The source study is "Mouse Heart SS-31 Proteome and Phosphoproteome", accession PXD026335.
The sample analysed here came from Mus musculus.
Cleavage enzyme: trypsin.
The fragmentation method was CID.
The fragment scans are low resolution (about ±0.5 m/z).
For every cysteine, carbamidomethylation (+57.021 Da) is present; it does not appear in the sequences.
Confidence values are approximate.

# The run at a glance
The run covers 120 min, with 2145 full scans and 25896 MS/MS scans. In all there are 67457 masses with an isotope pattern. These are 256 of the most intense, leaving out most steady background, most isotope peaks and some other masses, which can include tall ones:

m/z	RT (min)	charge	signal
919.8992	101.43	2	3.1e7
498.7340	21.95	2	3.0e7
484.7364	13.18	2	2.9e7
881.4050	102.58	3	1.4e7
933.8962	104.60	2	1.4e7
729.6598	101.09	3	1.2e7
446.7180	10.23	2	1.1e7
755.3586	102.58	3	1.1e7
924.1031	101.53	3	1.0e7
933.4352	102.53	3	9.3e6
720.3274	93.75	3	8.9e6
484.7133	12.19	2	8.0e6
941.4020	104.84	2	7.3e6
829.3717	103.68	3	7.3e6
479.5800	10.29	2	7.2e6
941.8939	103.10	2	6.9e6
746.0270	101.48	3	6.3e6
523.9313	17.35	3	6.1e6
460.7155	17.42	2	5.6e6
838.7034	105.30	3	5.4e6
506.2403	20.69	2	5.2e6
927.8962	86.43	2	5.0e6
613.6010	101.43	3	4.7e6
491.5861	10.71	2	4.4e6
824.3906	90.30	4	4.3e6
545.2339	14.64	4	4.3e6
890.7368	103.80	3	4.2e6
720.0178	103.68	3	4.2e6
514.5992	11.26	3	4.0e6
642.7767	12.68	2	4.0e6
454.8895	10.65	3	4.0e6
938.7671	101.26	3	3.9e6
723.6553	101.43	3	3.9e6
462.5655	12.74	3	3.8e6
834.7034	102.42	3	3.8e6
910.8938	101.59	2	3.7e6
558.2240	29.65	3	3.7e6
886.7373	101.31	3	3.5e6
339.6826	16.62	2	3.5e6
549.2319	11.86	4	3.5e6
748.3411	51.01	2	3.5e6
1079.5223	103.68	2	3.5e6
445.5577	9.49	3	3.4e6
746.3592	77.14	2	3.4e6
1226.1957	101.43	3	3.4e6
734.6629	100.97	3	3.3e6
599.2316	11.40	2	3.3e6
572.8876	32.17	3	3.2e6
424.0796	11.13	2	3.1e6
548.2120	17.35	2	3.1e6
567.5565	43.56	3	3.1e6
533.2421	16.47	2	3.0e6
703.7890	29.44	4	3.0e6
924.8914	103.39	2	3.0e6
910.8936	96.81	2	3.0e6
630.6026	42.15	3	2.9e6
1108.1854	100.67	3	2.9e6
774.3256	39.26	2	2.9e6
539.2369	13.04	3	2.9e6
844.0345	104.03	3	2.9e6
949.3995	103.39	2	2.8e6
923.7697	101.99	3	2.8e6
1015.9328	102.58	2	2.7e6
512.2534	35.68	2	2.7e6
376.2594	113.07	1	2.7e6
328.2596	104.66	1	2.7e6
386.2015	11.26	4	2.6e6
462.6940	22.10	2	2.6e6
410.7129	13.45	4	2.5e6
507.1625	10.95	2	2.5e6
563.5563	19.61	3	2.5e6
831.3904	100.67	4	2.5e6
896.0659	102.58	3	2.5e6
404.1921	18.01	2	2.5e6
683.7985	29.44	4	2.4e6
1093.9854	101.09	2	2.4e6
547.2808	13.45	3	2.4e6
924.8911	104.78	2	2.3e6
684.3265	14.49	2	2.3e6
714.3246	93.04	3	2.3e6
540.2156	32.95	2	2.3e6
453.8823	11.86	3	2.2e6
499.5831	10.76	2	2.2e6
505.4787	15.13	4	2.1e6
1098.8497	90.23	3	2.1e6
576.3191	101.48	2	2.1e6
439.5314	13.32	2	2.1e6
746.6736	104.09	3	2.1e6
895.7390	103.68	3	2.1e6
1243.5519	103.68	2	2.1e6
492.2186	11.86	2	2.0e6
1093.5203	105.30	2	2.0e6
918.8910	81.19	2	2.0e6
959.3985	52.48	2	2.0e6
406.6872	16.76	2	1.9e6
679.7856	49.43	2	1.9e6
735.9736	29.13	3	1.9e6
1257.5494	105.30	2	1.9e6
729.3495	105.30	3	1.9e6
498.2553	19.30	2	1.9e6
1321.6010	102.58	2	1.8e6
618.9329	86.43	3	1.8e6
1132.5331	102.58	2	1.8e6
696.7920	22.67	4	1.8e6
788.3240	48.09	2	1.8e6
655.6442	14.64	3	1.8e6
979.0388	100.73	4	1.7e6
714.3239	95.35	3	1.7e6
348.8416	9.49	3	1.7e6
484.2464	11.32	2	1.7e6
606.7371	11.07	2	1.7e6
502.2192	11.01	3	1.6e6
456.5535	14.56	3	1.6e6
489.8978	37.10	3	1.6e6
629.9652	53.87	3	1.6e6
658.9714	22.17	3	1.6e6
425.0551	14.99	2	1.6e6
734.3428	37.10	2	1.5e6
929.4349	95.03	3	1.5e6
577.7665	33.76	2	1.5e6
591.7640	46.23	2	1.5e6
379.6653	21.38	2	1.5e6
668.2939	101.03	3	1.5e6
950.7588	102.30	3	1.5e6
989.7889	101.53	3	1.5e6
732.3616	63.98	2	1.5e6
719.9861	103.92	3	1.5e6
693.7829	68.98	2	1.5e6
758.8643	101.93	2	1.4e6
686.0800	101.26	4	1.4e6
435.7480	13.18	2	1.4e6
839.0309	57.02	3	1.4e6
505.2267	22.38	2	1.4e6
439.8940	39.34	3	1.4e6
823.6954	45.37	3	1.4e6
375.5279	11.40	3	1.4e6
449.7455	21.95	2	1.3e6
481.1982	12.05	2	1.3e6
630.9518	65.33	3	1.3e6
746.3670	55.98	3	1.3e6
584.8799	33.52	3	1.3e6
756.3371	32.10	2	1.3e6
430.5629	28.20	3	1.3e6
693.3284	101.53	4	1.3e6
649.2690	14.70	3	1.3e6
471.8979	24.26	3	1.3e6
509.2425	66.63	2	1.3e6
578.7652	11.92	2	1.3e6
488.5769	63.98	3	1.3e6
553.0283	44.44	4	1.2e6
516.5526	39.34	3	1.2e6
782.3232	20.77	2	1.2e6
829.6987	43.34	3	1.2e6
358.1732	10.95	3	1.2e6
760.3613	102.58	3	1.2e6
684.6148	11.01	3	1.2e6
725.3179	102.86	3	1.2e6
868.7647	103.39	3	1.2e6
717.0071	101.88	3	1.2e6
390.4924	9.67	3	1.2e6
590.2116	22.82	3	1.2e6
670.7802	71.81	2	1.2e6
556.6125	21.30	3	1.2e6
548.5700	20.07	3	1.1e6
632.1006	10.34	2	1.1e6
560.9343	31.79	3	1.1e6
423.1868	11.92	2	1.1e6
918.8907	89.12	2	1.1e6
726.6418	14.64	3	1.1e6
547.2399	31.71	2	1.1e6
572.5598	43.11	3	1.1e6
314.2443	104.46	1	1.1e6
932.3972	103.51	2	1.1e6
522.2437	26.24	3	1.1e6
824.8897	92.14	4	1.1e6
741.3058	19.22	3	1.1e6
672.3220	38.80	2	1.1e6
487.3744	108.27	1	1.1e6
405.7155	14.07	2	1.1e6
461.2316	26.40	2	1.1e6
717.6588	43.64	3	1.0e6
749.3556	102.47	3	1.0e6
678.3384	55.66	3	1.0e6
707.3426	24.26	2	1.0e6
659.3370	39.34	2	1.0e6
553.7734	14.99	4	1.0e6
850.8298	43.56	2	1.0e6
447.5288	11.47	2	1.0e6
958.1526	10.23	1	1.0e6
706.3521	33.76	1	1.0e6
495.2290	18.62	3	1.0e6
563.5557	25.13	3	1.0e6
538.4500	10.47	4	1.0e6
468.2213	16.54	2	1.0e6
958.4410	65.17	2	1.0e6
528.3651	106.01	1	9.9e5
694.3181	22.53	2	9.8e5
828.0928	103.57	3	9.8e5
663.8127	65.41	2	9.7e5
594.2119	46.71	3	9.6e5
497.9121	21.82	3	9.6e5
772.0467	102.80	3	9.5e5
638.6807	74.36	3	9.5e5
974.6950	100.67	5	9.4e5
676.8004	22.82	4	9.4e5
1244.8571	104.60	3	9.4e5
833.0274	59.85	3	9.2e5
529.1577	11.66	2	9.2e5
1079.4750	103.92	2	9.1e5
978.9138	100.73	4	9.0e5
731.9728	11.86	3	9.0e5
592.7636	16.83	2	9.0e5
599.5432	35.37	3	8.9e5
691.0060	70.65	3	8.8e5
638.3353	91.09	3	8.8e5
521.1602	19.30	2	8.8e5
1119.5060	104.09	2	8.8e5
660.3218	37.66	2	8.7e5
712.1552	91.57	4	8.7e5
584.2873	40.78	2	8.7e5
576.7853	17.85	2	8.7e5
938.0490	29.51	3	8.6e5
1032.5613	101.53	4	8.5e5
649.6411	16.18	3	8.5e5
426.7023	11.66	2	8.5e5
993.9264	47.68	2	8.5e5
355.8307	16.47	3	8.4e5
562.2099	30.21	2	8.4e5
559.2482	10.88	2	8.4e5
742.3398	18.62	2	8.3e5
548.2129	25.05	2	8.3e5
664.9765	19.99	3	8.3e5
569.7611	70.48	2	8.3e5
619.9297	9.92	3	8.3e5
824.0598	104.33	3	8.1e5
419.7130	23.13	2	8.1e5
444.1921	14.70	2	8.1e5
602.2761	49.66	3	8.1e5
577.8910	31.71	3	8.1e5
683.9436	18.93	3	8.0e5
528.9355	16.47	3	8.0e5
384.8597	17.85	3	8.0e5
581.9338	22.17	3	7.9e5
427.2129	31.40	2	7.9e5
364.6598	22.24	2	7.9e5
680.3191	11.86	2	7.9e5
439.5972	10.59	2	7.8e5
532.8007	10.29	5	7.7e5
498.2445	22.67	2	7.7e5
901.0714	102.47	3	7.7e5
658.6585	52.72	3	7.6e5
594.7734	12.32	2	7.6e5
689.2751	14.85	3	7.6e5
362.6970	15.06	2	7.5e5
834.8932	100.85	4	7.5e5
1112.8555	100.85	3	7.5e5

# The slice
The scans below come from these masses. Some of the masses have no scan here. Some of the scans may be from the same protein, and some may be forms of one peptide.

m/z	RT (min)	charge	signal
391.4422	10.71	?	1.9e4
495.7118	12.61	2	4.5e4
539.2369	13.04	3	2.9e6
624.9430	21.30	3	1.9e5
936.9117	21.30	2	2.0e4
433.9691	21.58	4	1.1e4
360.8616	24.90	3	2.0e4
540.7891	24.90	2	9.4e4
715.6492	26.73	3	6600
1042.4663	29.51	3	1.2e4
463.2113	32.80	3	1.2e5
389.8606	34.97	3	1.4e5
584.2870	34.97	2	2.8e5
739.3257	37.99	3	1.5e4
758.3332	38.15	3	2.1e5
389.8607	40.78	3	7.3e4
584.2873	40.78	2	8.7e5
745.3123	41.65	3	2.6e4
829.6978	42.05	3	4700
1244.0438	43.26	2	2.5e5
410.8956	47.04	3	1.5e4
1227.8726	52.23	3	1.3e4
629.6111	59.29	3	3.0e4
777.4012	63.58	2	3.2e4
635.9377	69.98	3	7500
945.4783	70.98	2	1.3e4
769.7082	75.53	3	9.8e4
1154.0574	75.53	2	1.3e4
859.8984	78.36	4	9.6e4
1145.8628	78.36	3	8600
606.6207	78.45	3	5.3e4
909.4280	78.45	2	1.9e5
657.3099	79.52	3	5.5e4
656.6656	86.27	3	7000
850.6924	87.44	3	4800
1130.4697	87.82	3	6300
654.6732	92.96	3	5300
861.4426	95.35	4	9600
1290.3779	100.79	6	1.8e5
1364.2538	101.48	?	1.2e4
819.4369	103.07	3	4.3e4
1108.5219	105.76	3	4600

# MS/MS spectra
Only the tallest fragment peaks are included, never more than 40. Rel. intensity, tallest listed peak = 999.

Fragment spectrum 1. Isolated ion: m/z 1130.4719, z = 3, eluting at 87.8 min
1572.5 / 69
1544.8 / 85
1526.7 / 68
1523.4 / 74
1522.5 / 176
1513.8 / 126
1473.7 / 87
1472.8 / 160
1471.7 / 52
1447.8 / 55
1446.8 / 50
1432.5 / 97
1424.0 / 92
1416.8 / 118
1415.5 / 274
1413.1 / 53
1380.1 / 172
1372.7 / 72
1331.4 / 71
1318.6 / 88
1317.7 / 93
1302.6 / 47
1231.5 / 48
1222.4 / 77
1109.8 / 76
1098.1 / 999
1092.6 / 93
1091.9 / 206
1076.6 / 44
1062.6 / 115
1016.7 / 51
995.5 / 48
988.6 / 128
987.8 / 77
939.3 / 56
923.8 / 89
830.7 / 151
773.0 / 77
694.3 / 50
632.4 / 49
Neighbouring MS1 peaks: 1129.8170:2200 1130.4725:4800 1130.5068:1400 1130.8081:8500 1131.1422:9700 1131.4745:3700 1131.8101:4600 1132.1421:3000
Likeliest peptide: M[Oxidation]GPFVERGPDEAIEDGEEGS[Phospho]EDDAEWVVTK (fairly high, 95%)
Fragment matches: y5 632.4 | b15(2+) 830.7 | b17(2+) or y16(2+) 923.8 | y17-H3PO4(2+) 939.3 | y18-H3PO4(2+) 995.5 | b19(2+) 1016.7 | y9 1062.6 | prec-H3PO4(3+) 1098.1 | b22(2+) 1222.4 | b11 1231.5 | b12 1302.6 | y12-H3PO4 1317.7 | y12-H3PO4 13C 1318.6 | y25-H3PO4(2+) 1372.7 | y12 1415.5 | b26-H3PO4(2+) 1424.0 | y13-H3PO4 1446.8 | y13-H3PO4 13C 1447.8 | b26(2+) 1472.8 | b27(2+) or b28-H3PO4(2+) 1522.5

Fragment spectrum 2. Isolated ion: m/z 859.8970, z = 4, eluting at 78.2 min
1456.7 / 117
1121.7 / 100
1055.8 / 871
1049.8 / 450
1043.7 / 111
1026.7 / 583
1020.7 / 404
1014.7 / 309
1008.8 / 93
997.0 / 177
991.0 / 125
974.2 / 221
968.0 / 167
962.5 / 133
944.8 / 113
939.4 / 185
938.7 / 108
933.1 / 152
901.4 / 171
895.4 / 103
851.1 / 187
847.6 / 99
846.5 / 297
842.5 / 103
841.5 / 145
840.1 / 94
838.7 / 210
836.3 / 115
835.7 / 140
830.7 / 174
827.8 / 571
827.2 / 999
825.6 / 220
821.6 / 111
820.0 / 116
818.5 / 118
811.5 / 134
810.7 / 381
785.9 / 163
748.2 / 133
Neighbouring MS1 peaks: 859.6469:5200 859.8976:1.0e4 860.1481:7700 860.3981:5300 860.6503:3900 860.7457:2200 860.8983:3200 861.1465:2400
Likeliest peptide: ARSSFDSSTAENHSLSGSLTGS[Phospho]LTGSTLSSASPR isolated at M+1 (very low, 15%); ARSSFDSSTAENHSLSGSLTGSLTGSTLSSAS[Phospho]PR isolated at M+1 (very low, 10%); ARSSFDSSTAENHS[Phospho]LSGSLTGSLTGSTLSSASPR isolated at M+1 (very low, 5%); ARSSFDSSTAENHSLSGSLTGSLT[Phospho]GSTLSSASPR isolated at M+1 (very low, 5%)
Fragment matches (first sequence): y8 818.5 | b24(3+) 825.6 | b9 939.4 | y10 962.5 | b19(2+) 968.0 | y21-H2O(2+) 1014.7 | b31(3+) 1026.7 | b32(3+) 1055.8 | b22-H2O(2+) or b11-H2O 1121.7

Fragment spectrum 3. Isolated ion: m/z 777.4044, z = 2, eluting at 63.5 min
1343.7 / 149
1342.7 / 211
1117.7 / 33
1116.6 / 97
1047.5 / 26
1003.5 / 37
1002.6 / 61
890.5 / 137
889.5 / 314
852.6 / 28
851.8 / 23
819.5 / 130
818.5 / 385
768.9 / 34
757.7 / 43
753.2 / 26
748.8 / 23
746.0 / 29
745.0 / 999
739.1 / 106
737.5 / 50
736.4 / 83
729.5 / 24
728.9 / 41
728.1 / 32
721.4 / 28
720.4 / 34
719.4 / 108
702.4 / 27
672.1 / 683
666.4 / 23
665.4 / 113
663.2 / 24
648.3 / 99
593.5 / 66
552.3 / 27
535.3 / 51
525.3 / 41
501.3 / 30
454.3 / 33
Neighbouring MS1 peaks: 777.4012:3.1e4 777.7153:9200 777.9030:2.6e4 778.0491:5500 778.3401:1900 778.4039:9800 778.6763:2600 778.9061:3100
Likeliest peptide: PNPENIAPGYSGPLK (high, 99%)
Fragment matches: y5 501.3 | b5-NH3 535.3 | b5 552.3 | b6-NH3 648.3 | b6 665.4 | b6 13C 666.4 | y13(2+) 672.1 | b7-NH3 719.4 | b7-NH3 13C 720.4 | y14(2+) 728.9 | b7 736.4 | b7 13C 737.5 | y8 818.5 | y8 13C 819.5 | y9 889.5 | b9 890.5 | y10 1002.6 | y10 13C 1003.5 | y11 1116.6 | y11 13C 1117.7 | y13 1342.7 | y13 13C 1343.7

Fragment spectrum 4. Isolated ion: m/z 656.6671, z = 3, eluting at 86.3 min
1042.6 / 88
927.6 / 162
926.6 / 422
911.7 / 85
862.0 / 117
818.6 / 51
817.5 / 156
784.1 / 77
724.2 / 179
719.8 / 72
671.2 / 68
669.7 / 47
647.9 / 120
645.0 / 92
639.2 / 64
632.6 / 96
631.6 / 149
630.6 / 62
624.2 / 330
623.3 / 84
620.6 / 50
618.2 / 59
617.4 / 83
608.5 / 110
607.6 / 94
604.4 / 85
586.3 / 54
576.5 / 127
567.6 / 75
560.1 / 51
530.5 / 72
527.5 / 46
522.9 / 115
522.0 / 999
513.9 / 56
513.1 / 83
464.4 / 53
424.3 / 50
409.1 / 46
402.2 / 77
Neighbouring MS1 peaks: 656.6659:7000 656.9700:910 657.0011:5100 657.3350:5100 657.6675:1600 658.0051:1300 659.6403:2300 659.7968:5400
Likeliest peptide: RTPS[Phospho]PPPLPQWTQGVAR (medium, 70%); RT[Phospho]PSPPPLPQWTQGVAR (very low, 30%)
Fragment matches (first sequence): y4 402.2 | b4-H3PO4 424.3 | y9(2+) 522.0 | b10-H3PO4(2+) 527.5 | y5 530.5 | b10-H2O(2+) 567.6 | b10(2+) 576.5 | b11-H3PO4(2+) 620.6 | prec-H3PO4(3+) 624.2 | y6 631.6 | b11(2+) 669.7 | b12-H3PO4(2+) 671.2 | y13(2+) 724.2 | b13(2+) 784.1 | y7 817.5 | y7 13C 818.6 | b15(2+) 862.0 | b8 926.6 | b8 13C 927.6 | y9 1042.6

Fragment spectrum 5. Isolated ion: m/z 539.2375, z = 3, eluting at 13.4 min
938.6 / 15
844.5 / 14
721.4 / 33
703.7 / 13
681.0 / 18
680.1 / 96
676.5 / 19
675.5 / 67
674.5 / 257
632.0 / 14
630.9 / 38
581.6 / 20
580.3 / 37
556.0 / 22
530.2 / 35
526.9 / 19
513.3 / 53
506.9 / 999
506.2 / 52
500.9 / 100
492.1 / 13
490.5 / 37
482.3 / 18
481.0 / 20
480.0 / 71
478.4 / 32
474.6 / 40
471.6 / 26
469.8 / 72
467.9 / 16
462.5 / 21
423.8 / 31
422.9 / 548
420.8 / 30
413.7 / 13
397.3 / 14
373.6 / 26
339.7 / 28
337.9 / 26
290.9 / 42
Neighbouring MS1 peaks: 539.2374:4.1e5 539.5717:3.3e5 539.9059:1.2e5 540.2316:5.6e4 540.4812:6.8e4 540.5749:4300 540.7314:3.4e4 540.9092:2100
Likeliest peptide: unidentified

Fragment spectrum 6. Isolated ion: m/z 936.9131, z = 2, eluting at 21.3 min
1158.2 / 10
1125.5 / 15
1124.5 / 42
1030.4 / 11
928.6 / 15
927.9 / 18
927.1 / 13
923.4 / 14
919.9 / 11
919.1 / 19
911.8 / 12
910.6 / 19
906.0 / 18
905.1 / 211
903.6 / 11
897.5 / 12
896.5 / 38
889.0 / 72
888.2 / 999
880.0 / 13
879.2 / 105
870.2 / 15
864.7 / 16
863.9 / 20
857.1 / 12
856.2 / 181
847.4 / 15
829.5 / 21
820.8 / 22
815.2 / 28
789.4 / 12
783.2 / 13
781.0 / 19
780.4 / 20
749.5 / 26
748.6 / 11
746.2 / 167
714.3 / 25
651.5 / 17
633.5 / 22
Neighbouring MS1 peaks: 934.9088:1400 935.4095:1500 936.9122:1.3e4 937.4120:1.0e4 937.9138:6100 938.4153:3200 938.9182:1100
Likeliest peptide: SQS[Phospho]PLRGGM[Oxidation]TEAAQTDK (fairly high, 85%); S[Phospho]QSPLRGGM[Oxidation]TEAAQTDK (very low, 5%)
Fragment matches (first sequence): y6 633.5 | b6-H3PO4 651.5 | y14(2+) 746.2 | b6 749.5 | b16-H3PO4(2+) 815.2 | y15(2+) 829.5 | prec-H3PO4(2+) 888.2 | y11 1124.5 | y11 13C 1125.5

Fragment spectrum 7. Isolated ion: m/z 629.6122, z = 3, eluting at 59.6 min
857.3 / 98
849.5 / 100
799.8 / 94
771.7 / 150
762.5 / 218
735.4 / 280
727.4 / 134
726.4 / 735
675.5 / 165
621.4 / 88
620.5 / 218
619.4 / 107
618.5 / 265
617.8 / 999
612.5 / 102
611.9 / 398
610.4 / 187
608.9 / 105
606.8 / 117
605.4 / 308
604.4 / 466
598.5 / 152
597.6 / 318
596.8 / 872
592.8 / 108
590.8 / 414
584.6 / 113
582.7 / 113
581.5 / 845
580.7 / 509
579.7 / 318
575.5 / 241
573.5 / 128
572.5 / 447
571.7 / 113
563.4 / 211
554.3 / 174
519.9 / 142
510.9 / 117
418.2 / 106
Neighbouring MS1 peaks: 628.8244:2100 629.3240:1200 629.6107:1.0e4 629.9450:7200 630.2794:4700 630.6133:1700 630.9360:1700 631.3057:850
Likeliest peptide: RSS[Phospho]PAFPGGTSSAWENR (medium, 75%); RS[Phospho]SPAFPGGTSSAWENR (very low, 20%)
Fragment matches (first sequence): y3 418.2 | b10-H2O(2+) 510.9 | b10(2+) 519.9 | b11-H2O(2+) 554.3 | b11(2+) 563.4 | y11(2+) 581.5 | prec-H3PO4(3+) 596.8 | y4 604.4 | b12(2+) 606.8 | y5 675.5 | b6 726.4 | b6 13C 727.4 | b14(2+) 735.4 | y6 762.5 | b15(2+) 799.8 | y7 849.5

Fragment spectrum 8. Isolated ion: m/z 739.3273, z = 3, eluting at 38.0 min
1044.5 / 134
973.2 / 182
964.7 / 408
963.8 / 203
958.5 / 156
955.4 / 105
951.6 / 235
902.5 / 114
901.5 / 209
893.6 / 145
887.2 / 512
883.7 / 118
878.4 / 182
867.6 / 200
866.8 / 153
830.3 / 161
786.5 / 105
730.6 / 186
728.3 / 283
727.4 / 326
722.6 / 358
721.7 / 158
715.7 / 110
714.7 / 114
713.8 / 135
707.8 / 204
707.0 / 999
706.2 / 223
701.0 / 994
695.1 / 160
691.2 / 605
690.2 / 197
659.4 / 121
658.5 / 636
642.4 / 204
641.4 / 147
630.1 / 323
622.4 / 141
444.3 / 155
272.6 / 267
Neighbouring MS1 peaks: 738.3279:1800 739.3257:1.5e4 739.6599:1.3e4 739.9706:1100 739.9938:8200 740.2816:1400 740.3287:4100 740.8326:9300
Likeliest peptide: SNLEGGSQQGPST[Phospho]PPNTPDPR (low, 45%); SNLEGGSQQGPSTPPNT[Phospho]PDPR (very low, 30%); SNLEGGSQQGPS[Phospho]TPPNTPDPR (very low, 15%)
Fragment matches (first sequence): b4 444.3 | y11(2+) 630.1 | y12(2+) 658.5 | prec-H3PO4(3+) 707.0 | y13(2+) 722.6 | y14(2+) 786.5 | y15(2+) 830.3 | b17(2+) or b18-H3PO4(2+) 866.8 | y17(2+) 887.2 | y8 893.6 | b9 901.5 | b9 13C 902.5 | y18(2+) 951.6 | b10 958.5 | b19(2+) 973.2

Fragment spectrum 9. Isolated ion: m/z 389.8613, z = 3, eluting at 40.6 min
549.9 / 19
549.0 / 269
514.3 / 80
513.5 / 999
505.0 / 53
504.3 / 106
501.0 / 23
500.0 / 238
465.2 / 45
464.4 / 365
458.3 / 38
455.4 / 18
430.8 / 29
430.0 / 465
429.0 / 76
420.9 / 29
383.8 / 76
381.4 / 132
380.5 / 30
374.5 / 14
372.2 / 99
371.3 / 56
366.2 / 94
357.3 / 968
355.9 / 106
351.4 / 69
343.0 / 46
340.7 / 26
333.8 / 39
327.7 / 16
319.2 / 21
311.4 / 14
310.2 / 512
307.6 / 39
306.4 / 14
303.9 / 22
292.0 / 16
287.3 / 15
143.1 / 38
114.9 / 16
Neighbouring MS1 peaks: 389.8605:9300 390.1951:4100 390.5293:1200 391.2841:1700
Likeliest peptide: AAS[Phospho]PFRSPVR (high, 99%)
Fragment matches: b2 143.1 | y5(2+) 307.6 | b3 310.2 | b6(2+) 355.9 | prec-H3PO4(3+) 357.3 | y9(3+) 366.2 | y3 371.3 | y6-H2O(2+) 372.2 | y6(2+) 381.4 | y7(2+) 430.0 | y4 458.3 | y8-H3PO4(2+) 464.4 | y9-H3PO4(2+) 500.0 | y8-H2O(2+) 504.3 | y8(2+) 513.5 | y9(2+) 549.0

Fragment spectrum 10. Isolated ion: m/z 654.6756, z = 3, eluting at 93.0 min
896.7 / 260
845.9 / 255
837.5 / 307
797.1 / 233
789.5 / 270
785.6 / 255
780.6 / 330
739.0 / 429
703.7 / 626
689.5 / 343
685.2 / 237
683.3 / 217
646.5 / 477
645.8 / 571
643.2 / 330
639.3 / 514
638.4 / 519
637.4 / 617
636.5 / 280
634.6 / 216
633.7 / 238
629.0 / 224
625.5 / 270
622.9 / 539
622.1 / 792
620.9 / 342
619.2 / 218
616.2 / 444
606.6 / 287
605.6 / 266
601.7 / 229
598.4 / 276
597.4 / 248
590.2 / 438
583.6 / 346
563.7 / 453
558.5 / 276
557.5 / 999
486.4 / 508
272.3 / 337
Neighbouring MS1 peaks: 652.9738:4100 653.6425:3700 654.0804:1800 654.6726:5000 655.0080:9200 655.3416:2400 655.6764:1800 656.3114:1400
Likeliest peptide: AKS[Phospho]DLQLGGVENLATLPR (fairly high, 90%)
Fragment matches: y2 272.3 | y4 486.4 | y5 557.5 | y5 13C 558.5 | y11(2+) 563.7 | b11(2+) 590.2 | prec-H3PO4(3+) 622.1 | b6-H3PO4 625.5 | b13(2+) 703.7 | b14(2+) 739.0 | b15(2+) or y15-H2O(2+) 789.5 | b16-H3PO4(2+) 797.1 | b17-H3PO4(2+) or b16(2+) 845.9 | y8-NH3 896.7

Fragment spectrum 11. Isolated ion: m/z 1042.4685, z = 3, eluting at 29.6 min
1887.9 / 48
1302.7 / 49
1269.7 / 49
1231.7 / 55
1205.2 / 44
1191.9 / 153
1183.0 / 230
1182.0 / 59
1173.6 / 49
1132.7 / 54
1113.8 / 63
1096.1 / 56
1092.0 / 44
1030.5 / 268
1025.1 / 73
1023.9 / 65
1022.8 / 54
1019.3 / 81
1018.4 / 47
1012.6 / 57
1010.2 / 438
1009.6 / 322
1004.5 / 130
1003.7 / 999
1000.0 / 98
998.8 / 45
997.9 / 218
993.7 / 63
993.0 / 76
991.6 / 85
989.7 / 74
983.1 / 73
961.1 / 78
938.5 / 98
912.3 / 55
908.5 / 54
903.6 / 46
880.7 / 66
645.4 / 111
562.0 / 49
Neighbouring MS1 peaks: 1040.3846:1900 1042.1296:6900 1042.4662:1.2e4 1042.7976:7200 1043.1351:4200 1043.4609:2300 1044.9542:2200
Likeliest peptide: ASSASGQSSPGKDAAPESSALHTTSS[Phospho]PTSQGR isolated at M+1 (low, 60%); ASSASGQSSPGKDAAPESSALHTTS[Phospho]SPTSQGR isolated at M+1 (very low, 10%)
Fragment matches (first sequence): y6 645.4 | y17(2+) 912.3 | y18-H2O(2+) 938.5 | y19(2+) 983.1 | y30(3+) 989.7 | y20-H3PO4(2+) 991.6 | b22-H2O(2+) or y10-H3PO4 1003.7 | prec-H3PO4(3+) 1009.6 | b24(2+) 1113.8 | b26-H3PO4(2+) 1191.9 | b15 1302.7

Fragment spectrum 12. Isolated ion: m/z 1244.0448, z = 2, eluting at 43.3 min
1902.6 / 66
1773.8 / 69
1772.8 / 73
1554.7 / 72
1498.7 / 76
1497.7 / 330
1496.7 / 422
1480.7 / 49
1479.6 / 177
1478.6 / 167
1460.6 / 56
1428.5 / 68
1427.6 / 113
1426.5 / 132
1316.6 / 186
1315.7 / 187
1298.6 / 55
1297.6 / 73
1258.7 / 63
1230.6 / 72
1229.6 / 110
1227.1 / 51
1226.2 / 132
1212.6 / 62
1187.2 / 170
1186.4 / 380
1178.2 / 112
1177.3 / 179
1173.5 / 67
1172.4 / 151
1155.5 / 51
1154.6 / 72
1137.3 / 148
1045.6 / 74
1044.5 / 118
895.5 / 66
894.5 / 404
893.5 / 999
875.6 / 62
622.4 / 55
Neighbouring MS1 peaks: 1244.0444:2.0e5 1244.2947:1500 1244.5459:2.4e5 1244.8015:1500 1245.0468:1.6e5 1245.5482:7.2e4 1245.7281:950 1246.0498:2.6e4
Likeliest peptide: VDGSNLEGGSQQGPST[Phospho]PPNTPDPR (low, 45%); VDGSNLEGGSQQGPS[Phospho]TPPNTPDPR (very low, 25%); VDGSNLEGGSQQGPSTPPNT[Phospho]PDPR (very low, 15%)
Fragment matches (first sequence): y8-H2O 875.6 | y8 893.5 | y8 13C 894.5 | b11 1044.5 | b11 13C 1045.6 | y22(2+) 1137.3 | b12-H2O 1154.6 | b12 1172.4 | b12 13C 1173.5 | b13-NH3 1212.6 | b13 1229.6 | b13 13C 1230.6 | y11 1258.7 | y12-H2O 1297.6 | y12 1315.7 | y12 13C 1316.6 | b16-H3PO4 1496.7 | b16-H3PO4 13C 1497.7 | y14-NH3 1554.7 | y17 1772.8 | y17 13C 1773.8

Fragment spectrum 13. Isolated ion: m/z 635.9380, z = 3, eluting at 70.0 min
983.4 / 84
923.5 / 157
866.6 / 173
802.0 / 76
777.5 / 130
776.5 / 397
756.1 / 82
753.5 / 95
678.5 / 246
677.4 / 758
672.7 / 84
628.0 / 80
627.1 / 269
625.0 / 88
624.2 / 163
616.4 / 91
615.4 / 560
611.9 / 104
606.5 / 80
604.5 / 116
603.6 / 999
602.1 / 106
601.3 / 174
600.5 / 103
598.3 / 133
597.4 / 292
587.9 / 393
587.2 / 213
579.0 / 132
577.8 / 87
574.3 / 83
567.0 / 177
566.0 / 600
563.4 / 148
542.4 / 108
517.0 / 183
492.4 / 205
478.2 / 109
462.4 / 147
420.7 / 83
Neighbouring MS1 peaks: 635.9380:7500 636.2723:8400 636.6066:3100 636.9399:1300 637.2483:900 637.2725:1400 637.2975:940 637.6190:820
Likeliest peptide: LDS[Phospho]RAEACFVNCVER (high, 99%)
Fragment matches: y7(2+) 462.4 | b8(2+) 492.4 | b9-H3PO4(2+) 517.0 | y8(2+) 542.4 | y4 563.4 | b9(2+) 566.0 | y9(2+) 577.8 | prec-H3PO4(3+) 603.6 | b10(2+) 615.4 | b11(2+) 672.7 | y5 677.4 | y5 13C 678.5 | y12(2+) 756.1 | y6 776.5 | y6 13C 777.5 | b13(2+) 802.0 | b14(2+) 866.6 | y7 923.5 | b8 983.4

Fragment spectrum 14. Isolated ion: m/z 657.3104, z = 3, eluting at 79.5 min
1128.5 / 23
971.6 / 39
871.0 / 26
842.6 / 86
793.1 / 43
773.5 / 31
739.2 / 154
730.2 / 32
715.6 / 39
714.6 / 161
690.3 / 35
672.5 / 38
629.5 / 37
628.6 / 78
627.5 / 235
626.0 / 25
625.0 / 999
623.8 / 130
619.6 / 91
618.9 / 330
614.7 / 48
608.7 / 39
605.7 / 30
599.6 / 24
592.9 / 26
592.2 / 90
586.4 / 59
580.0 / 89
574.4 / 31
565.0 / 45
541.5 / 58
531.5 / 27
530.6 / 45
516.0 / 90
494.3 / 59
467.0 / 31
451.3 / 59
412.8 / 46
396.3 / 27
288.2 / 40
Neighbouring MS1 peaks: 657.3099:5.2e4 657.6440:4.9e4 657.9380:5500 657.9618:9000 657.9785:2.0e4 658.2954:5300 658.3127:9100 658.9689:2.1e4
Likeliest peptide: LGS[Phospho]RPS[Phospho]IQEQSPLELR (high, 99%)
Fragment matches: y2 288.2 | b4-H3PO4 396.3 | b8-H3PO4(2+) 451.3 | b4 494.3 | b9-H3PO4(2+) 516.0 | y9-H2O(2+) 541.5 | b9(2+) 565.0 | b5-NH3 574.4 | b10-H3PO4(2+) 580.0 | y15(3+) or b10-H2O(2+) 619.6 | b11-H3PO4(2+) 623.8 | prec-H3PO4(3+) 625.0 | y5 627.5 | y5 13C 628.6 | y6 714.6 | y6 13C 715.6 | y12(2+) 739.2 | b7-H3PO4 773.5 | b14-H3PO4(2+) 793.1 | y7 842.6 | y8 971.6 | b9 1128.5

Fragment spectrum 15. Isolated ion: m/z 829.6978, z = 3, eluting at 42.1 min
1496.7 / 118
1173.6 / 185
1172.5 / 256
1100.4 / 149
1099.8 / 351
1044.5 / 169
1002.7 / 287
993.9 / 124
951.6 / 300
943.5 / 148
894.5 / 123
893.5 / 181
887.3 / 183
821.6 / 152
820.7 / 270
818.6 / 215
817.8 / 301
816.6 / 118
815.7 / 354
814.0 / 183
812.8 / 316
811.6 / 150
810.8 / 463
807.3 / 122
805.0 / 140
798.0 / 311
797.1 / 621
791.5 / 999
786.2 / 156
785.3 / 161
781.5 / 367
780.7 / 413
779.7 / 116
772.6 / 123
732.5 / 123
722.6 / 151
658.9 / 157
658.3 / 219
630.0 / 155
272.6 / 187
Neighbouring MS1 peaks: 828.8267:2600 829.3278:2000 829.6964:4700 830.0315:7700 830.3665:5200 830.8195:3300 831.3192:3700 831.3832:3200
Likeliest peptide: VDGSNLEGGSQQGPST[Phospho]PPNTPDPR (low, 55%); VDGSNLEGGSQQGPS[Phospho]TPPNTPDPR (very low, 35%)
Fragment matches (first sequence): y11(2+) 630.0 | y12(2+) 658.3 | y13(2+) 722.6 | prec-H3PO4(3+) 797.1 | y17(2+) 887.3 | y8 893.5 | y8 13C 894.5 | y18(2+) 951.6 | b20(2+) 1002.7 | b11 1044.5 | b22-H2O(2+) or y21-H2O(2+) 1099.8 | b12 1172.5 | b12 13C 1173.6 | b16-H3PO4 1496.7

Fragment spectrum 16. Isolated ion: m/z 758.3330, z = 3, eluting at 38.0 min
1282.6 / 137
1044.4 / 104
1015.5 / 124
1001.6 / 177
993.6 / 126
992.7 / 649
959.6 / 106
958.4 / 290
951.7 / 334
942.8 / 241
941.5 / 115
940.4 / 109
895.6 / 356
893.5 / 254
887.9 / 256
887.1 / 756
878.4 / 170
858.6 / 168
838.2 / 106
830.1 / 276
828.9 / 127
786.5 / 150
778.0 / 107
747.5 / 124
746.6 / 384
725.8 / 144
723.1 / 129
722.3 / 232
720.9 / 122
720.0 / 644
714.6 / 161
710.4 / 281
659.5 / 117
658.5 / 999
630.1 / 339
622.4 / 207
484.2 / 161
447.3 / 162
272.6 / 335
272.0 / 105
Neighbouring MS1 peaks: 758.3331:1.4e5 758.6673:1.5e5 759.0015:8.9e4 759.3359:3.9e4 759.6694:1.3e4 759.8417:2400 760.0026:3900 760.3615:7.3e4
Likeliest peptide: GSNLEGGSQQGPST[Phospho]PPNTPDPR (low, 55%); GSNLEGGSQQGPS[Phospho]TPPNTPDPR (very low, 35%)
Fragment matches (first sequence): y8(2+) 447.3 | y4 484.2 | y11(2+) 630.1 | y12(2+) 658.5 | y13(2+) 722.3 | prec-H3PO4(3+) 725.8 | y14(2+) 786.5 | y15(2+) 830.1 | y17-H3PO4(2+) 838.2 | y16(2+) 858.6 | y17-NH3(2+) or y17-H2O(2+) 878.4 | y17(2+) 887.1 | y8 893.5 | b18(2+) 895.6 | b10-H2O 940.4 | y18(2+) 951.7 | b10 958.4 | b10 13C 959.6 | b20-H2O(2+) 992.7 | b20(2+) 1001.6 | b11 1015.5 | b14-H3PO4 1282.6

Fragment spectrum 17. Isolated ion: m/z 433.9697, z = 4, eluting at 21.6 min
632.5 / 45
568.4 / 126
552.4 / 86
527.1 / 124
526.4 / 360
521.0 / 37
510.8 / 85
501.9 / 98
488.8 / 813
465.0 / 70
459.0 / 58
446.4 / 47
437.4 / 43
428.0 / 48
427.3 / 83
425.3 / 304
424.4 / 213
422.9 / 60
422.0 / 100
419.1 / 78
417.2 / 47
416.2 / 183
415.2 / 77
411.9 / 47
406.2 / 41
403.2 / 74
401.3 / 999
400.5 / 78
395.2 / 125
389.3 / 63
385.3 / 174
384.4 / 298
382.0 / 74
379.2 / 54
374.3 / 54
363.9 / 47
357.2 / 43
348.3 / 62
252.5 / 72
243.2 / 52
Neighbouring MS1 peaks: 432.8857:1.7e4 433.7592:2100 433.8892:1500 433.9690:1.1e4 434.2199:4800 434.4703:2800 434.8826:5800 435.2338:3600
Likeliest peptide: ELPY[Phospho]TFGGGTKLEIK (low, 50%); ELPYT[Phospho]FGGGTKLEIK (very low, 35%)
Fragment matches (first sequence): y11(3+) 384.4 | y3 389.3 | y7(2+) 395.2 | b6(2+) 416.2 | b9(2+) 501.9 | b10(2+) 552.4

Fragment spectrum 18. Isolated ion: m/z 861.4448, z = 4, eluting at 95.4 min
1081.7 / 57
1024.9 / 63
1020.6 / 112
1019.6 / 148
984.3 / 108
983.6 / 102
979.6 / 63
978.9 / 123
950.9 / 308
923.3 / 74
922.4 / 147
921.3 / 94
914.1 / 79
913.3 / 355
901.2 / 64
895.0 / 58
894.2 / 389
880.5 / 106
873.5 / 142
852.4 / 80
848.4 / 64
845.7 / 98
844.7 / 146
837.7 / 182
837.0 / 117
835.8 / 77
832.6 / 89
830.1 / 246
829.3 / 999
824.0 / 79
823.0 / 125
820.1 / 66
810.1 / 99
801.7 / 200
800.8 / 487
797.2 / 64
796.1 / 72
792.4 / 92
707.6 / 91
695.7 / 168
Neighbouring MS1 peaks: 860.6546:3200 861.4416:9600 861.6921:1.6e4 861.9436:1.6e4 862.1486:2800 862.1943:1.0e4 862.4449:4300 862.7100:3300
Likeliest peptide: VGGPLAVLGPSRS[Phospho]SEDLAGPLPSSVPSSTTSSKPK (very low, 30%); VGGPLAVLGPS[Phospho]RSSEDLAGPLPSSVPSSTTSSKPK (very low, 30%); VGGPLAVLGPSRSS[Phospho]EDLAGPLPSSVPSSTTSSKPK (very low, 30%)
Fragment matches (first sequence): b8 707.6 | y16(2+) 800.8 | y17(2+) 829.3 | prec-H3PO4(4+) 837.0 | b19-H3PO4(2+) 873.5 | b18(2+) 894.2 | y19(2+) 921.3 | y28(3+) or y29-H3PO4(3+) 950.9 | y20(2+) or b21-H3PO4(2+) 978.9 | y10 1019.6 | y10 13C 1020.6

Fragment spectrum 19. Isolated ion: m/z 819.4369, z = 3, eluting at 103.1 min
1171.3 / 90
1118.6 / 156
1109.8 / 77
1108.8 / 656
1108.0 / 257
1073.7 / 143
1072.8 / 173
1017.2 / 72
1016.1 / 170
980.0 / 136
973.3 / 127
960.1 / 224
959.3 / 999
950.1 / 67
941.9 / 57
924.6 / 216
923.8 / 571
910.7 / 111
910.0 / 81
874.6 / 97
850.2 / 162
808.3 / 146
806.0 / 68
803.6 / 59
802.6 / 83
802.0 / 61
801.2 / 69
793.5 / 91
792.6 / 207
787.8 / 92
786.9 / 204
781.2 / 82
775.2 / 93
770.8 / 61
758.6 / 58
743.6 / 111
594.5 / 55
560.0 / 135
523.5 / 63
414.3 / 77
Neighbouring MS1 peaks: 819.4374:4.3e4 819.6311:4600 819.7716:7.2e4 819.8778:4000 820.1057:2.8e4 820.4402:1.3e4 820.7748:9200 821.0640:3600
Likeliest peptide: LQANLAFDPAALLPGAS[Phospho]PKSPGLK (medium, 70%); LQANLAFDPAALLPGASPKS[Phospho]PGLK (very low, 20%)
Fragment matches (first sequence): y4 414.3 | y11(2+) 560.0 | b6-NH3 594.5 | b7 758.6 | prec-H3PO4(3+) 786.9 | y16(2+) 792.6 | y17-H3PO4(2+) 801.2 | y17(2+) 850.2 | y18-H3PO4(2+) 874.6 | y19-H3PO4(2+) 910.0 | y18(2+) 923.8 | y19-H2O(2+) 950.1 | y19(2+) 959.3 | b20-H3PO4(2+) 973.3 | y21(2+) 1072.8 | y22(2+) 1108.0 | y11 1118.6

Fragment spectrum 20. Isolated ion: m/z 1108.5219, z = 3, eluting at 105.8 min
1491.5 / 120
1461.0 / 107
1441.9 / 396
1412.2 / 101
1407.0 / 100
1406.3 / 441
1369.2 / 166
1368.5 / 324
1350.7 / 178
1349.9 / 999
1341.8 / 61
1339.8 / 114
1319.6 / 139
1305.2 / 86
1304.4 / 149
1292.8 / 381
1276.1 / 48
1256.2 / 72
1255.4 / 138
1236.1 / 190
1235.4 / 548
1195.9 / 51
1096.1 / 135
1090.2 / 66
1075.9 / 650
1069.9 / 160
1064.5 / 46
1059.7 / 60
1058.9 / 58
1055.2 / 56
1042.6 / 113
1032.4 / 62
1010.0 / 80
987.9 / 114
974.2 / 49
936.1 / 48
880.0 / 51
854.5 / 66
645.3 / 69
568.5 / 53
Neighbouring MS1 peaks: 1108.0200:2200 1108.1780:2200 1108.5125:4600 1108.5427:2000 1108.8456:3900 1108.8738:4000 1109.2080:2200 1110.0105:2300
Likeliest peptide: VEIVAINDPFIDLNYMVYMFQYDSTHGK isolated at M+1 (very low, 20%); VEIVAINDPFIDLNYMVYMFQ[Deamidated]YDSTHGK (very low, 20%)
Fragment matches (first sequence): b8 854.5 | b17(2+) 974.2 | y26(3+) 1032.4 | y9-H2O 1064.5 | y20(2+) 1235.4 | y21(2+) 1292.8 | y22(2+) 1349.9 | y23(2+) 1406.3 | y24(2+) 1441.9 | y25(2+) or b25(2+) 1491.5

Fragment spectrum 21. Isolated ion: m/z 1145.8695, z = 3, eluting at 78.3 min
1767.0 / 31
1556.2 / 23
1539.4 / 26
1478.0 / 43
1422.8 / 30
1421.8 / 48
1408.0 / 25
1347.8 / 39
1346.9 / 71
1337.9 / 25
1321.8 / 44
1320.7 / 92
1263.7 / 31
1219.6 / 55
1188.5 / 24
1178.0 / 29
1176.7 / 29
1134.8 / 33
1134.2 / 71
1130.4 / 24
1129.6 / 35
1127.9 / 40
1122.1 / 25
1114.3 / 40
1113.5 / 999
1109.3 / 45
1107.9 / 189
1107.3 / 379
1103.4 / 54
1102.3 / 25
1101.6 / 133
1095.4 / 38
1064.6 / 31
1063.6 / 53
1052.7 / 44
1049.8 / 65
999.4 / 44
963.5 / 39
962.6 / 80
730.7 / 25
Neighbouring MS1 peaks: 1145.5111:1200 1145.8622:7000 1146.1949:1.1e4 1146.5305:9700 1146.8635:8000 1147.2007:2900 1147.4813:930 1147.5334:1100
Likeliest peptide: ARSS[Phospho]FDSSTAENHSLSGSLTGSLTGSTLSSASPR (very low, 20%); ARS[Phospho]SFDSSTAENHSLSGSLTGSLTGSTLSSASPR (very low, 15%); ARSSFDS[Phospho]STAENHSLSGSLTGSLTGSTLSSASPR (very low, 15%); ARSSFDSS[Phospho]TAENHSLSGSLTGSLTGSTLSSASPR (very low, 15%)
Fragment matches (first sequence): y10 962.6 | y10 13C 963.5 | y11 1063.6 | y11 13C 1064.6 | y23(2+) 1109.3 | prec-H3PO4(3+) 1113.5 | y12 1176.7 | b24-H3PO4(2+) 1188.5 | b11 1219.6 | y13 1263.7 | y14 1320.7 | y14 13C 1321.8 | y28(2+) 1346.9 | y15 1421.8 | y15 13C 1422.8 | y30(2+) 1478.0 | b31(2+) 1539.4

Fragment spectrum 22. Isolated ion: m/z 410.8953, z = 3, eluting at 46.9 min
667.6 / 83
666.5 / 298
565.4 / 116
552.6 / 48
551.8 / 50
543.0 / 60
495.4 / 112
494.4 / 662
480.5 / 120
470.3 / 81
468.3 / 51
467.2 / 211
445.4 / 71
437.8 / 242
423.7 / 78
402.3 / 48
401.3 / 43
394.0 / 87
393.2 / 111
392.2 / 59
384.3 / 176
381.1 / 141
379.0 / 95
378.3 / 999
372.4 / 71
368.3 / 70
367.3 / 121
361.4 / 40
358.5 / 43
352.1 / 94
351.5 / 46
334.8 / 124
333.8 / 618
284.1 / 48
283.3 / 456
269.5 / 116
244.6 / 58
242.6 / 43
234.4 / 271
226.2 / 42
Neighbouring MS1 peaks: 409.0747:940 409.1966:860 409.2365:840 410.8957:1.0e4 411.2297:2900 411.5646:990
Likeliest peptide: no reliable match

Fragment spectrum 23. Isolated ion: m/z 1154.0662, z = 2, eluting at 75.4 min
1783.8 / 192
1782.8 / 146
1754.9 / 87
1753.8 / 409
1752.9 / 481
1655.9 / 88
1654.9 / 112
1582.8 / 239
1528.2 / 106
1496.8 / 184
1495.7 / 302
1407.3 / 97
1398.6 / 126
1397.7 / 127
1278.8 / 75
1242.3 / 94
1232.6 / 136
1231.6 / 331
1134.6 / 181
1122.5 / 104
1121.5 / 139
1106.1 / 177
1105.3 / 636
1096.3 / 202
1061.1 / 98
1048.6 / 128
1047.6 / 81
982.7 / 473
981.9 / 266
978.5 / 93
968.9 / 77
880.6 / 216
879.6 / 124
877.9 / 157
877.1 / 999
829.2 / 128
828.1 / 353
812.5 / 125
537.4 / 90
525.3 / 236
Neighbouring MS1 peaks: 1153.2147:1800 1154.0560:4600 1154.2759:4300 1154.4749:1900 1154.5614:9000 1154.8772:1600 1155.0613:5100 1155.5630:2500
Likeliest peptide: VSSAPIPCPS[Phospho]PSPAPSAVPSPPK (fairly high, 85%); VSSAPIPCPSPS[Phospho]PAPSAVPSPPK (very low, 5%)
Fragment matches (first sequence): y5 525.3 | b6-H2O 537.4 | b8 812.5 | y17-H3PO4(2+) or y16(2+) 828.1 | y17(2+) 877.1 | y9 879.6 | y20-H3PO4(2+) 968.9 | b10-H3PO4 978.5 | y19(2+) 981.9 | y11 1047.6 | y21(2+) 1061.1 | prec-H3PO4(2+) 1105.3 | y12 1134.6 | y13 1231.6 | y13 13C 1232.6 | y15-H3PO4 1397.7 | y14 1398.6 | y15 1495.7 | y15 13C 1496.8 | y17-H3PO4 1654.9 | y17-H3PO4 13C 1655.9 | y17 1752.9 | y17 13C 1753.8 | b18 1782.8 | b18 13C 1783.8

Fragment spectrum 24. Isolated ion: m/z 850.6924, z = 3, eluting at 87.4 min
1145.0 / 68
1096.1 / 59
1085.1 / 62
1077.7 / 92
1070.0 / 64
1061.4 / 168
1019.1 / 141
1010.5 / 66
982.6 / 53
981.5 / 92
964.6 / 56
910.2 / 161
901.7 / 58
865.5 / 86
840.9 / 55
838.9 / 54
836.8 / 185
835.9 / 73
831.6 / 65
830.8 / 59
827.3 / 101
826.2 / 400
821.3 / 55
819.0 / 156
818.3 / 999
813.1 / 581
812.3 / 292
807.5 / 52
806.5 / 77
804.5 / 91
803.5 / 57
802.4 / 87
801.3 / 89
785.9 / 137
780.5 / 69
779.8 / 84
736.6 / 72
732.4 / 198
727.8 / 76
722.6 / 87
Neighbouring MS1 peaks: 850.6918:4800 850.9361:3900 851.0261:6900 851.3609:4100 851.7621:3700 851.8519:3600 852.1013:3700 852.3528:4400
Likeliest peptide: no reliable match

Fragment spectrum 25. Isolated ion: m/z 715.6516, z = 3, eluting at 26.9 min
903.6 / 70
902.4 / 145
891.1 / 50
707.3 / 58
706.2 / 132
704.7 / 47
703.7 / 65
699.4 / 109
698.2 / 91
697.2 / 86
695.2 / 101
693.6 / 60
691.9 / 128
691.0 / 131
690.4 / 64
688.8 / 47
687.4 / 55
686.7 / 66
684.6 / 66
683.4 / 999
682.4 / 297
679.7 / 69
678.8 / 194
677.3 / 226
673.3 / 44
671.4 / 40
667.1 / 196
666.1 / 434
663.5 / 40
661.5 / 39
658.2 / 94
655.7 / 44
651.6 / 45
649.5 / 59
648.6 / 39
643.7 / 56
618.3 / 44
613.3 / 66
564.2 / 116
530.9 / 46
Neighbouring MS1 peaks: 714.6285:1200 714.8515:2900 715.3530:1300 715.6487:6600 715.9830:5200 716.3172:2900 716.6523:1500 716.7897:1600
Likeliest peptide: RRASMCS[Phospho]GGTVGEQQGLDR (very low, 25%); RRAS[Phospho]MCSGGTVGEQQGLDR (very low, 15%); RRASMCSGGT[Phospho]VGEQQGLDR (very low, 15%)
Fragment matches (first sequence): b13-H3PO4(2+) 666.1 | prec-H3PO4(3+) 683.4 | y6-NH3 699.4 | y8 902.4 | y8 13C 903.6

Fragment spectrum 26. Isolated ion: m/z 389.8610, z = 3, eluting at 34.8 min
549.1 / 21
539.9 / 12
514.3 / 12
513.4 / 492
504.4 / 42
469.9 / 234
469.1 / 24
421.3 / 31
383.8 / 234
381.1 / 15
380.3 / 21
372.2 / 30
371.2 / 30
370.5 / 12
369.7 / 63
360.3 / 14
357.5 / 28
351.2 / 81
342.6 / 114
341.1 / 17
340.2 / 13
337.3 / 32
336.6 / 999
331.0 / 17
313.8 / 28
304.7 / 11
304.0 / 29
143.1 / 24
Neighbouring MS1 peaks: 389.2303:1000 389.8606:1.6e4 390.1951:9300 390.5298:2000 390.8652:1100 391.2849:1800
The same precursor as scan 9, but 6 min earlier. A modification may sit on another residue here, which would move the fragments between the two sites. Recurring here: scan 9's b2, y3, y8(2+) and y9(2+).
Likeliest peptide: AASPFRS[Phospho]PVR (fairly high, 90%); AAS[Phospho]PFRSPVR (very low, 5%)
Fragment matches (first sequence): b2 143.1 | y8-H2O(3+) 336.6 | y8(3+) 342.6 | y3 371.2 | prec-H2O(3+) 383.8 | y7(2+) 469.9 | y8-H2O(2+) 504.4 | y8(2+) 513.4 | y9(2+) 549.1

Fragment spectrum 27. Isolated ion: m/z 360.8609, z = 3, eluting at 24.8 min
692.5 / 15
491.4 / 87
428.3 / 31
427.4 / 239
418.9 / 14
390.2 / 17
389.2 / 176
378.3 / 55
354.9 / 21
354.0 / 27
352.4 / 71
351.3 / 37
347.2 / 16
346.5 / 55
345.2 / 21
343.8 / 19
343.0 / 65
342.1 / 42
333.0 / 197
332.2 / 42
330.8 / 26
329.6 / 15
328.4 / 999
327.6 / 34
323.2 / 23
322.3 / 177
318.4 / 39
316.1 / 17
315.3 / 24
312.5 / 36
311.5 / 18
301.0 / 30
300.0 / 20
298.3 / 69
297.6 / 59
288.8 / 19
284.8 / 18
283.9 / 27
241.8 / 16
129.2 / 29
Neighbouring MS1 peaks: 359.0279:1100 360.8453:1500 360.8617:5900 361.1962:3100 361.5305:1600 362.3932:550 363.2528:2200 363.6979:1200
Likeliest peptide: VKSS[Phospho]PLIEK (fairly high, 95%)
Fragment matches: y1-H2O 129.2 | b6-H3PO4(2+) 297.6 | b3 315.3 | prec-H3PO4(3+) 328.4 | y7-H3PO4(2+) 378.3 | y3 389.2 | y3 13C 390.2 | y7(2+) 427.4 | y8(2+) 491.4

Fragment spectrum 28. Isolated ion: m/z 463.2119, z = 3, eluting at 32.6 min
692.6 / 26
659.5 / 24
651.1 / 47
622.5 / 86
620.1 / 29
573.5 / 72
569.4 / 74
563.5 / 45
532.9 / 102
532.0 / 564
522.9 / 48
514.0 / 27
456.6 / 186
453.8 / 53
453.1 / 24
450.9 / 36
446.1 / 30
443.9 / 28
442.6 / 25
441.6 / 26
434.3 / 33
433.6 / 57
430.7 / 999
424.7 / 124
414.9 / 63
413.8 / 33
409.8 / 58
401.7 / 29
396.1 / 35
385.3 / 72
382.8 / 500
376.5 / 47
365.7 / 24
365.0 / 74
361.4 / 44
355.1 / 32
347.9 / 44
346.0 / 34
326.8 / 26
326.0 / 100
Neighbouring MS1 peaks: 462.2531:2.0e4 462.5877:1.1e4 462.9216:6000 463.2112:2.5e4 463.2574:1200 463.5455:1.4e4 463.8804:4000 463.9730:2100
Likeliest peptide: SGT[Phospho]PVHCPSPIR (medium, 80%); S[Phospho]GTPVHCPSPIR (very low, 20%)
Fragment matches (first sequence): b3 326.0 | b7-H3PO4(2+) 361.4 | y10-H3PO4(3+) 382.8 | y3 385.3 | y7-H2O(2+) 424.7 | prec-H3PO4(3+) 430.7 | y9(2+) 532.0 | y5 569.4 | y10(2+) 622.5

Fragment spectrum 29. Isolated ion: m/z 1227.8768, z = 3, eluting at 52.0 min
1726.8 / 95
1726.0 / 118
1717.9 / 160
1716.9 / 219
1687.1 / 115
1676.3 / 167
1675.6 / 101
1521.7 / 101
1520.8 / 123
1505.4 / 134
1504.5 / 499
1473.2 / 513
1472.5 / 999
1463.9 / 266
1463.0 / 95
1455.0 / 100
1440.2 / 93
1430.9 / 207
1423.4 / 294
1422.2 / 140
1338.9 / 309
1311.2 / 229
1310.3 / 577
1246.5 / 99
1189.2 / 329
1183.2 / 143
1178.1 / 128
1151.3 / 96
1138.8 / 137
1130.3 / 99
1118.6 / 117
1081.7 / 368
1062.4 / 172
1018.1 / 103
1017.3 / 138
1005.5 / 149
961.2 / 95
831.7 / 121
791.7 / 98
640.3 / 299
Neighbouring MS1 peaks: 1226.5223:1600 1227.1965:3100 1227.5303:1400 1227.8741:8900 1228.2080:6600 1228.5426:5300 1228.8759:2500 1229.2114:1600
Likeliest peptide: AQINHNIAMQNGRVDGSNLEGGSQQGPST[Phospho]PPNTPD (low, 55%); AQINHNIAMQNGRVDGSNLEGGSQQGPS[Phospho]TPPNTPD (very low, 35%)
Fragment matches (first sequence): y6 640.3 | b24(3+) or b15(2+) 831.7 | b18(2+) 961.2 | y9 1005.5 | y10 1062.4 | b20(2+) 1081.7 | b22-H2O(2+) 1130.3 | b33(3+) or b34-H3PO4(3+) 1151.3 | b24(2+) 1246.5 | b25(2+) 1310.3 | b26(2+) 1338.9 | b28-H2O(2+) 1422.2 | b29-H3PO4(2+) 1472.5 | b34-H3PO4(2+) 1726.0

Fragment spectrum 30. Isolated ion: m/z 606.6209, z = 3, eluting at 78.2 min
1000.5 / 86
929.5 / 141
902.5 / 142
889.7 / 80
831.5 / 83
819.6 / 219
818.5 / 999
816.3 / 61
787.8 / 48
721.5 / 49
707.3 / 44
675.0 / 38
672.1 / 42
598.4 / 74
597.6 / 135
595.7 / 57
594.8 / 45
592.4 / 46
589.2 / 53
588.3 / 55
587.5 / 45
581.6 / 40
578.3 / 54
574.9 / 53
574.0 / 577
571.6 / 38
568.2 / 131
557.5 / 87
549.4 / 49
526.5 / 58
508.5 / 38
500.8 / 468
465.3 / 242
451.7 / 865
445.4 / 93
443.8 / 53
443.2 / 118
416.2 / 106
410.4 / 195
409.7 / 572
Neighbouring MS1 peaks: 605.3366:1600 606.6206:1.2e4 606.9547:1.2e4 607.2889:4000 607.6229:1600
Against scan 3, this peptide measures about 264.05 Da heavier. The peaks in common include scan 3's y8, y9 and y13(2+). Moved by the same mass: that scan's b5 to 816.3 (b7 here), b6 to 929.5 (b8 here), b7 to 1000.5 (b9 here).
Likeliest peptide: S[Phospho]PPNPENIAPGYSGPLK (fairly high, 90%)
Fragment matches: y8(2+) 409.7 | b8-H3PO4(2+) 416.2 | y9(2+) 445.4 | b9-H3PO4(2+) 451.7 | b8(2+) 465.3 | b9(2+) 500.8 | b10(2+) 549.4 | prec-H3PO4(3+) 574.0 | y13(2+) 672.1 | y7 721.5 | b16-H3PO4(2+) 787.8 | b7 816.3 | y8 818.5 | y8 13C 819.6 | b8-H3PO4 831.5 | y9 889.7 | b9-H3PO4 902.5 | b8 929.5 | b9 1000.5

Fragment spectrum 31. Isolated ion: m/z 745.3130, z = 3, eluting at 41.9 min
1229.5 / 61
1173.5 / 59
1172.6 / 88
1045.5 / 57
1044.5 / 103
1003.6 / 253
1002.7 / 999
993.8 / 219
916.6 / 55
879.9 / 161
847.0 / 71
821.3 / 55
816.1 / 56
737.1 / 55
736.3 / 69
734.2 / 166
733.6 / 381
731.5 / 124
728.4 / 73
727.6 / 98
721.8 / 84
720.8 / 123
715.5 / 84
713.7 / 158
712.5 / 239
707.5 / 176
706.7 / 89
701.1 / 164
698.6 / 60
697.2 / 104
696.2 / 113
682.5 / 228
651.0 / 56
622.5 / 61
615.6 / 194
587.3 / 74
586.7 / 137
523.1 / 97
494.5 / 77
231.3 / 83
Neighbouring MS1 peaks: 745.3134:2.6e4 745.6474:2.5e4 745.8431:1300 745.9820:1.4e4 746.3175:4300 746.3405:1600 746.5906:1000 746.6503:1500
Likeliest peptide: VDGSNLEGGSQQGPST[Phospho]PPNTPD (medium, 80%); VDGSNLEGGSQQGPSTPPNT[Phospho]PD (very low, 5%)
Fragment matches (first sequence): y2 231.3 | b11(2+) 523.1 | b13(2+) 615.6 | y6-H2O 622.5 | y12-H2O(2+) 651.0 | b15(2+) 707.5 | b7 715.5 | y16-H2O(2+) 816.1 | y7 821.3 | b10 916.6 | b20-H2O(2+) 993.8 | b20(2+) 1002.7 | b11 or y10-H2O 1044.5 | b12 1172.6 | b12 13C 1173.5 | b13 1229.5

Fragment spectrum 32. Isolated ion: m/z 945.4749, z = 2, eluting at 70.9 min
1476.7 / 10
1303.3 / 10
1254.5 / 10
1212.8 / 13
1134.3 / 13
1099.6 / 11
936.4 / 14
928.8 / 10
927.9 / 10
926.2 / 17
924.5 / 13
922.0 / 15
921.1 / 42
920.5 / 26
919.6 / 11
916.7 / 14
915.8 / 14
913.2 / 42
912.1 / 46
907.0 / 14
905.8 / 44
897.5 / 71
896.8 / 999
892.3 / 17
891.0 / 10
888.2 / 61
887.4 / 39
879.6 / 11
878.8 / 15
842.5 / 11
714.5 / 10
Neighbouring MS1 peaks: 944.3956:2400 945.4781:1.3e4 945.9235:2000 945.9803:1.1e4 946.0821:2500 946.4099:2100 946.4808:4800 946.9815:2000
Likeliest peptide: LGSRPS[Phospho]IQEQSPLELR (medium, 70%); LGS[Phospho]RPSIQEQSPLELR (very low, 20%)
Fragment matches (first sequence): y6 714.5 | y7 842.5 | prec-H3PO4(2+) 896.8

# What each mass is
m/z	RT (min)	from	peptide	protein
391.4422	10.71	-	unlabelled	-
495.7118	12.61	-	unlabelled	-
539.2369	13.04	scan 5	unlabelled	-
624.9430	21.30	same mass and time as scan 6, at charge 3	SQS[Phospho]PLRGGM[Oxidation]TEAAQTDK (site uncertain)	Bag3
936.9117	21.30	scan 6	SQS[Phospho]PLRGGM[Oxidation]TEAAQTDK (site uncertain)	Bag3
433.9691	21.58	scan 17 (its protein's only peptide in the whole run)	ELPY[Phospho]TFGGGTKLEIK (site uncertain)	Ig kappa chain V-II region 2S1.3 (P01629) (rests on one peptide)
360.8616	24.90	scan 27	VKSS[Phospho]PLIEK	Rcsd1
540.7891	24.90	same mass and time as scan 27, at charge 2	VKSS[Phospho]PLIEK	Rcsd1
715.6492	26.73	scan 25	RRASMCS[Phospho]GGTVGEQQGLDR (only a guess)	Fhod3, if the peptide is right
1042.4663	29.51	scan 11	ASSASGQSSPGKDAAPESSALHTTSS[Phospho]PTSQGR isolated at M+1 (uncertain)	Fhod3, if the peptide is right
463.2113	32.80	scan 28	SGT[Phospho]PVHCPSPIR (site uncertain)	Bag3
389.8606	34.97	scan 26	AASPFRS[Phospho]PVR (site uncertain)	Bag3
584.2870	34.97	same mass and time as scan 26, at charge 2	AASPFRS[Phospho]PVR (site uncertain)	Bag3
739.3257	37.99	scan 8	SNLEGGSQQGPST[Phospho]PPNTPDPR (site uncertain)	Myoz2
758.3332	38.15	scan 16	GSNLEGGSQQGPST[Phospho]PPNTPDPR (site uncertain)	Myoz2
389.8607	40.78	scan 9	AAS[Phospho]PFRSPVR	Bag3
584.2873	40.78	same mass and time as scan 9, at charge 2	AAS[Phospho]PFRSPVR	Bag3
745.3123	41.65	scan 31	VDGSNLEGGSQQGPST[Phospho]PPNTPD (site uncertain)	Myoz2
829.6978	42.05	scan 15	VDGSNLEGGSQQGPST[Phospho]PPNTPDPR (site uncertain)	Myoz2
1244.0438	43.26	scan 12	VDGSNLEGGSQQGPST[Phospho]PPNTPDPR (site uncertain)	Myoz2
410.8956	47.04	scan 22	unlabelled	-
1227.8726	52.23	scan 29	AQINHNIAMQNGRVDGSNLEGGSQQGPST[Phospho]PPNTPD (site uncertain)	Myoz2
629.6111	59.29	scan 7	RSS[Phospho]PAFPGGTSSAWENR (site uncertain)	Prob1
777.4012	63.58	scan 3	PNPENIAPGYSGPLK	Myoz2
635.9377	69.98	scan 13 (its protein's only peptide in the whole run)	LDS[Phospho]RAEACFVNCVER	Timm8a1 (rests on one peptide)
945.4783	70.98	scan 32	LGSRPS[Phospho]IQEQSPLELR (site uncertain)	Xirp1
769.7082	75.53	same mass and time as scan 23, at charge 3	VSSAPIPCPS[Phospho]PSPAPSAVPSPPK (site uncertain)	Bag3
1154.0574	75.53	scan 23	VSSAPIPCPS[Phospho]PSPAPSAVPSPPK (site uncertain)	Bag3
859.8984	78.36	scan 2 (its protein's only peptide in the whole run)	ARSSFDSSTAENHSLSGSLTGS[Phospho]LTGSTLSSASPR isolated at M+1 (only a guess)	Prkaa2, if the peptide is right (rests on one peptide)
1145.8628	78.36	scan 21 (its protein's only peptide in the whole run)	ARSS[Phospho]FDSSTAENHSLSGSLTGSLTGSTLSSASPR (only a guess)	Prkaa2, if the peptide is right (rests on one peptide)
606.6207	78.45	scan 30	S[Phospho]PPNPENIAPGYSGPLK	Myoz2
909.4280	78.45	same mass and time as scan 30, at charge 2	S[Phospho]PPNPENIAPGYSGPLK	Myoz2
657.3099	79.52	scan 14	LGS[Phospho]RPS[Phospho]IQEQSPLELR	Xirp1
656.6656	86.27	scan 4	RTPS[Phospho]PPPLPQWTQGVAR (site uncertain)	Prob1
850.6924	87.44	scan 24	unlabelled	-
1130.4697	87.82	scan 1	M[Oxidation]GPFVERGPDEAIEDGEEGS[Phospho]EDDAEWVVTK	Ehd2
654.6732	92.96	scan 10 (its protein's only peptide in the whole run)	AKS[Phospho]DLQLGGVENLATLPR	Mical2 (rests on one peptide)
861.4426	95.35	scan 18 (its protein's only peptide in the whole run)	VGGPLAVLGPSRS[Phospho]SEDLAGPLPSSVPSSTTSSKPK (site uncertain)	Sh2b1 (rests on one peptide)
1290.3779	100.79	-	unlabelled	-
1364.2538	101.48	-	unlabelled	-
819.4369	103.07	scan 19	LQANLAFDPAALLPGAS[Phospho]PKSPGLK (site uncertain)	Rcsd1
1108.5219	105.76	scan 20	VEIVAINDPFIDLNYMVYMFQYDSTHGK isolated at M+1 (only a guess)	Gapdh, if the peptide is right

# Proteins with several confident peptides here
- Scans 3, 8, 12, 15, 16, 29, 30 and 31: 7 peptides of Myozenin-2 (Myoz2, Q9JJW5). These scans cover residues 79-132 of its 264 residues.
- Scans 4 and 7: 2 peptides of Proline rich basic protein 1 (Prob1, A0A087WR45). These scans cover residues 421-437 and 448-464 of its 1010 residues.
- Scans 6, 9, 23, 26 and 28: 4 peptides of BAG family molecular chaperone regulator 3 (Bag3, Q9JLV1). These scans cover residues 136-152, 268-277, 289-300 and 371-393 of its 577 residues.
- Scans 19 and 27: 2 peptides of CapZ-interacting protein (Rcsd1, Q3UZA1). These scans cover residues 80-112 of its 412 residues.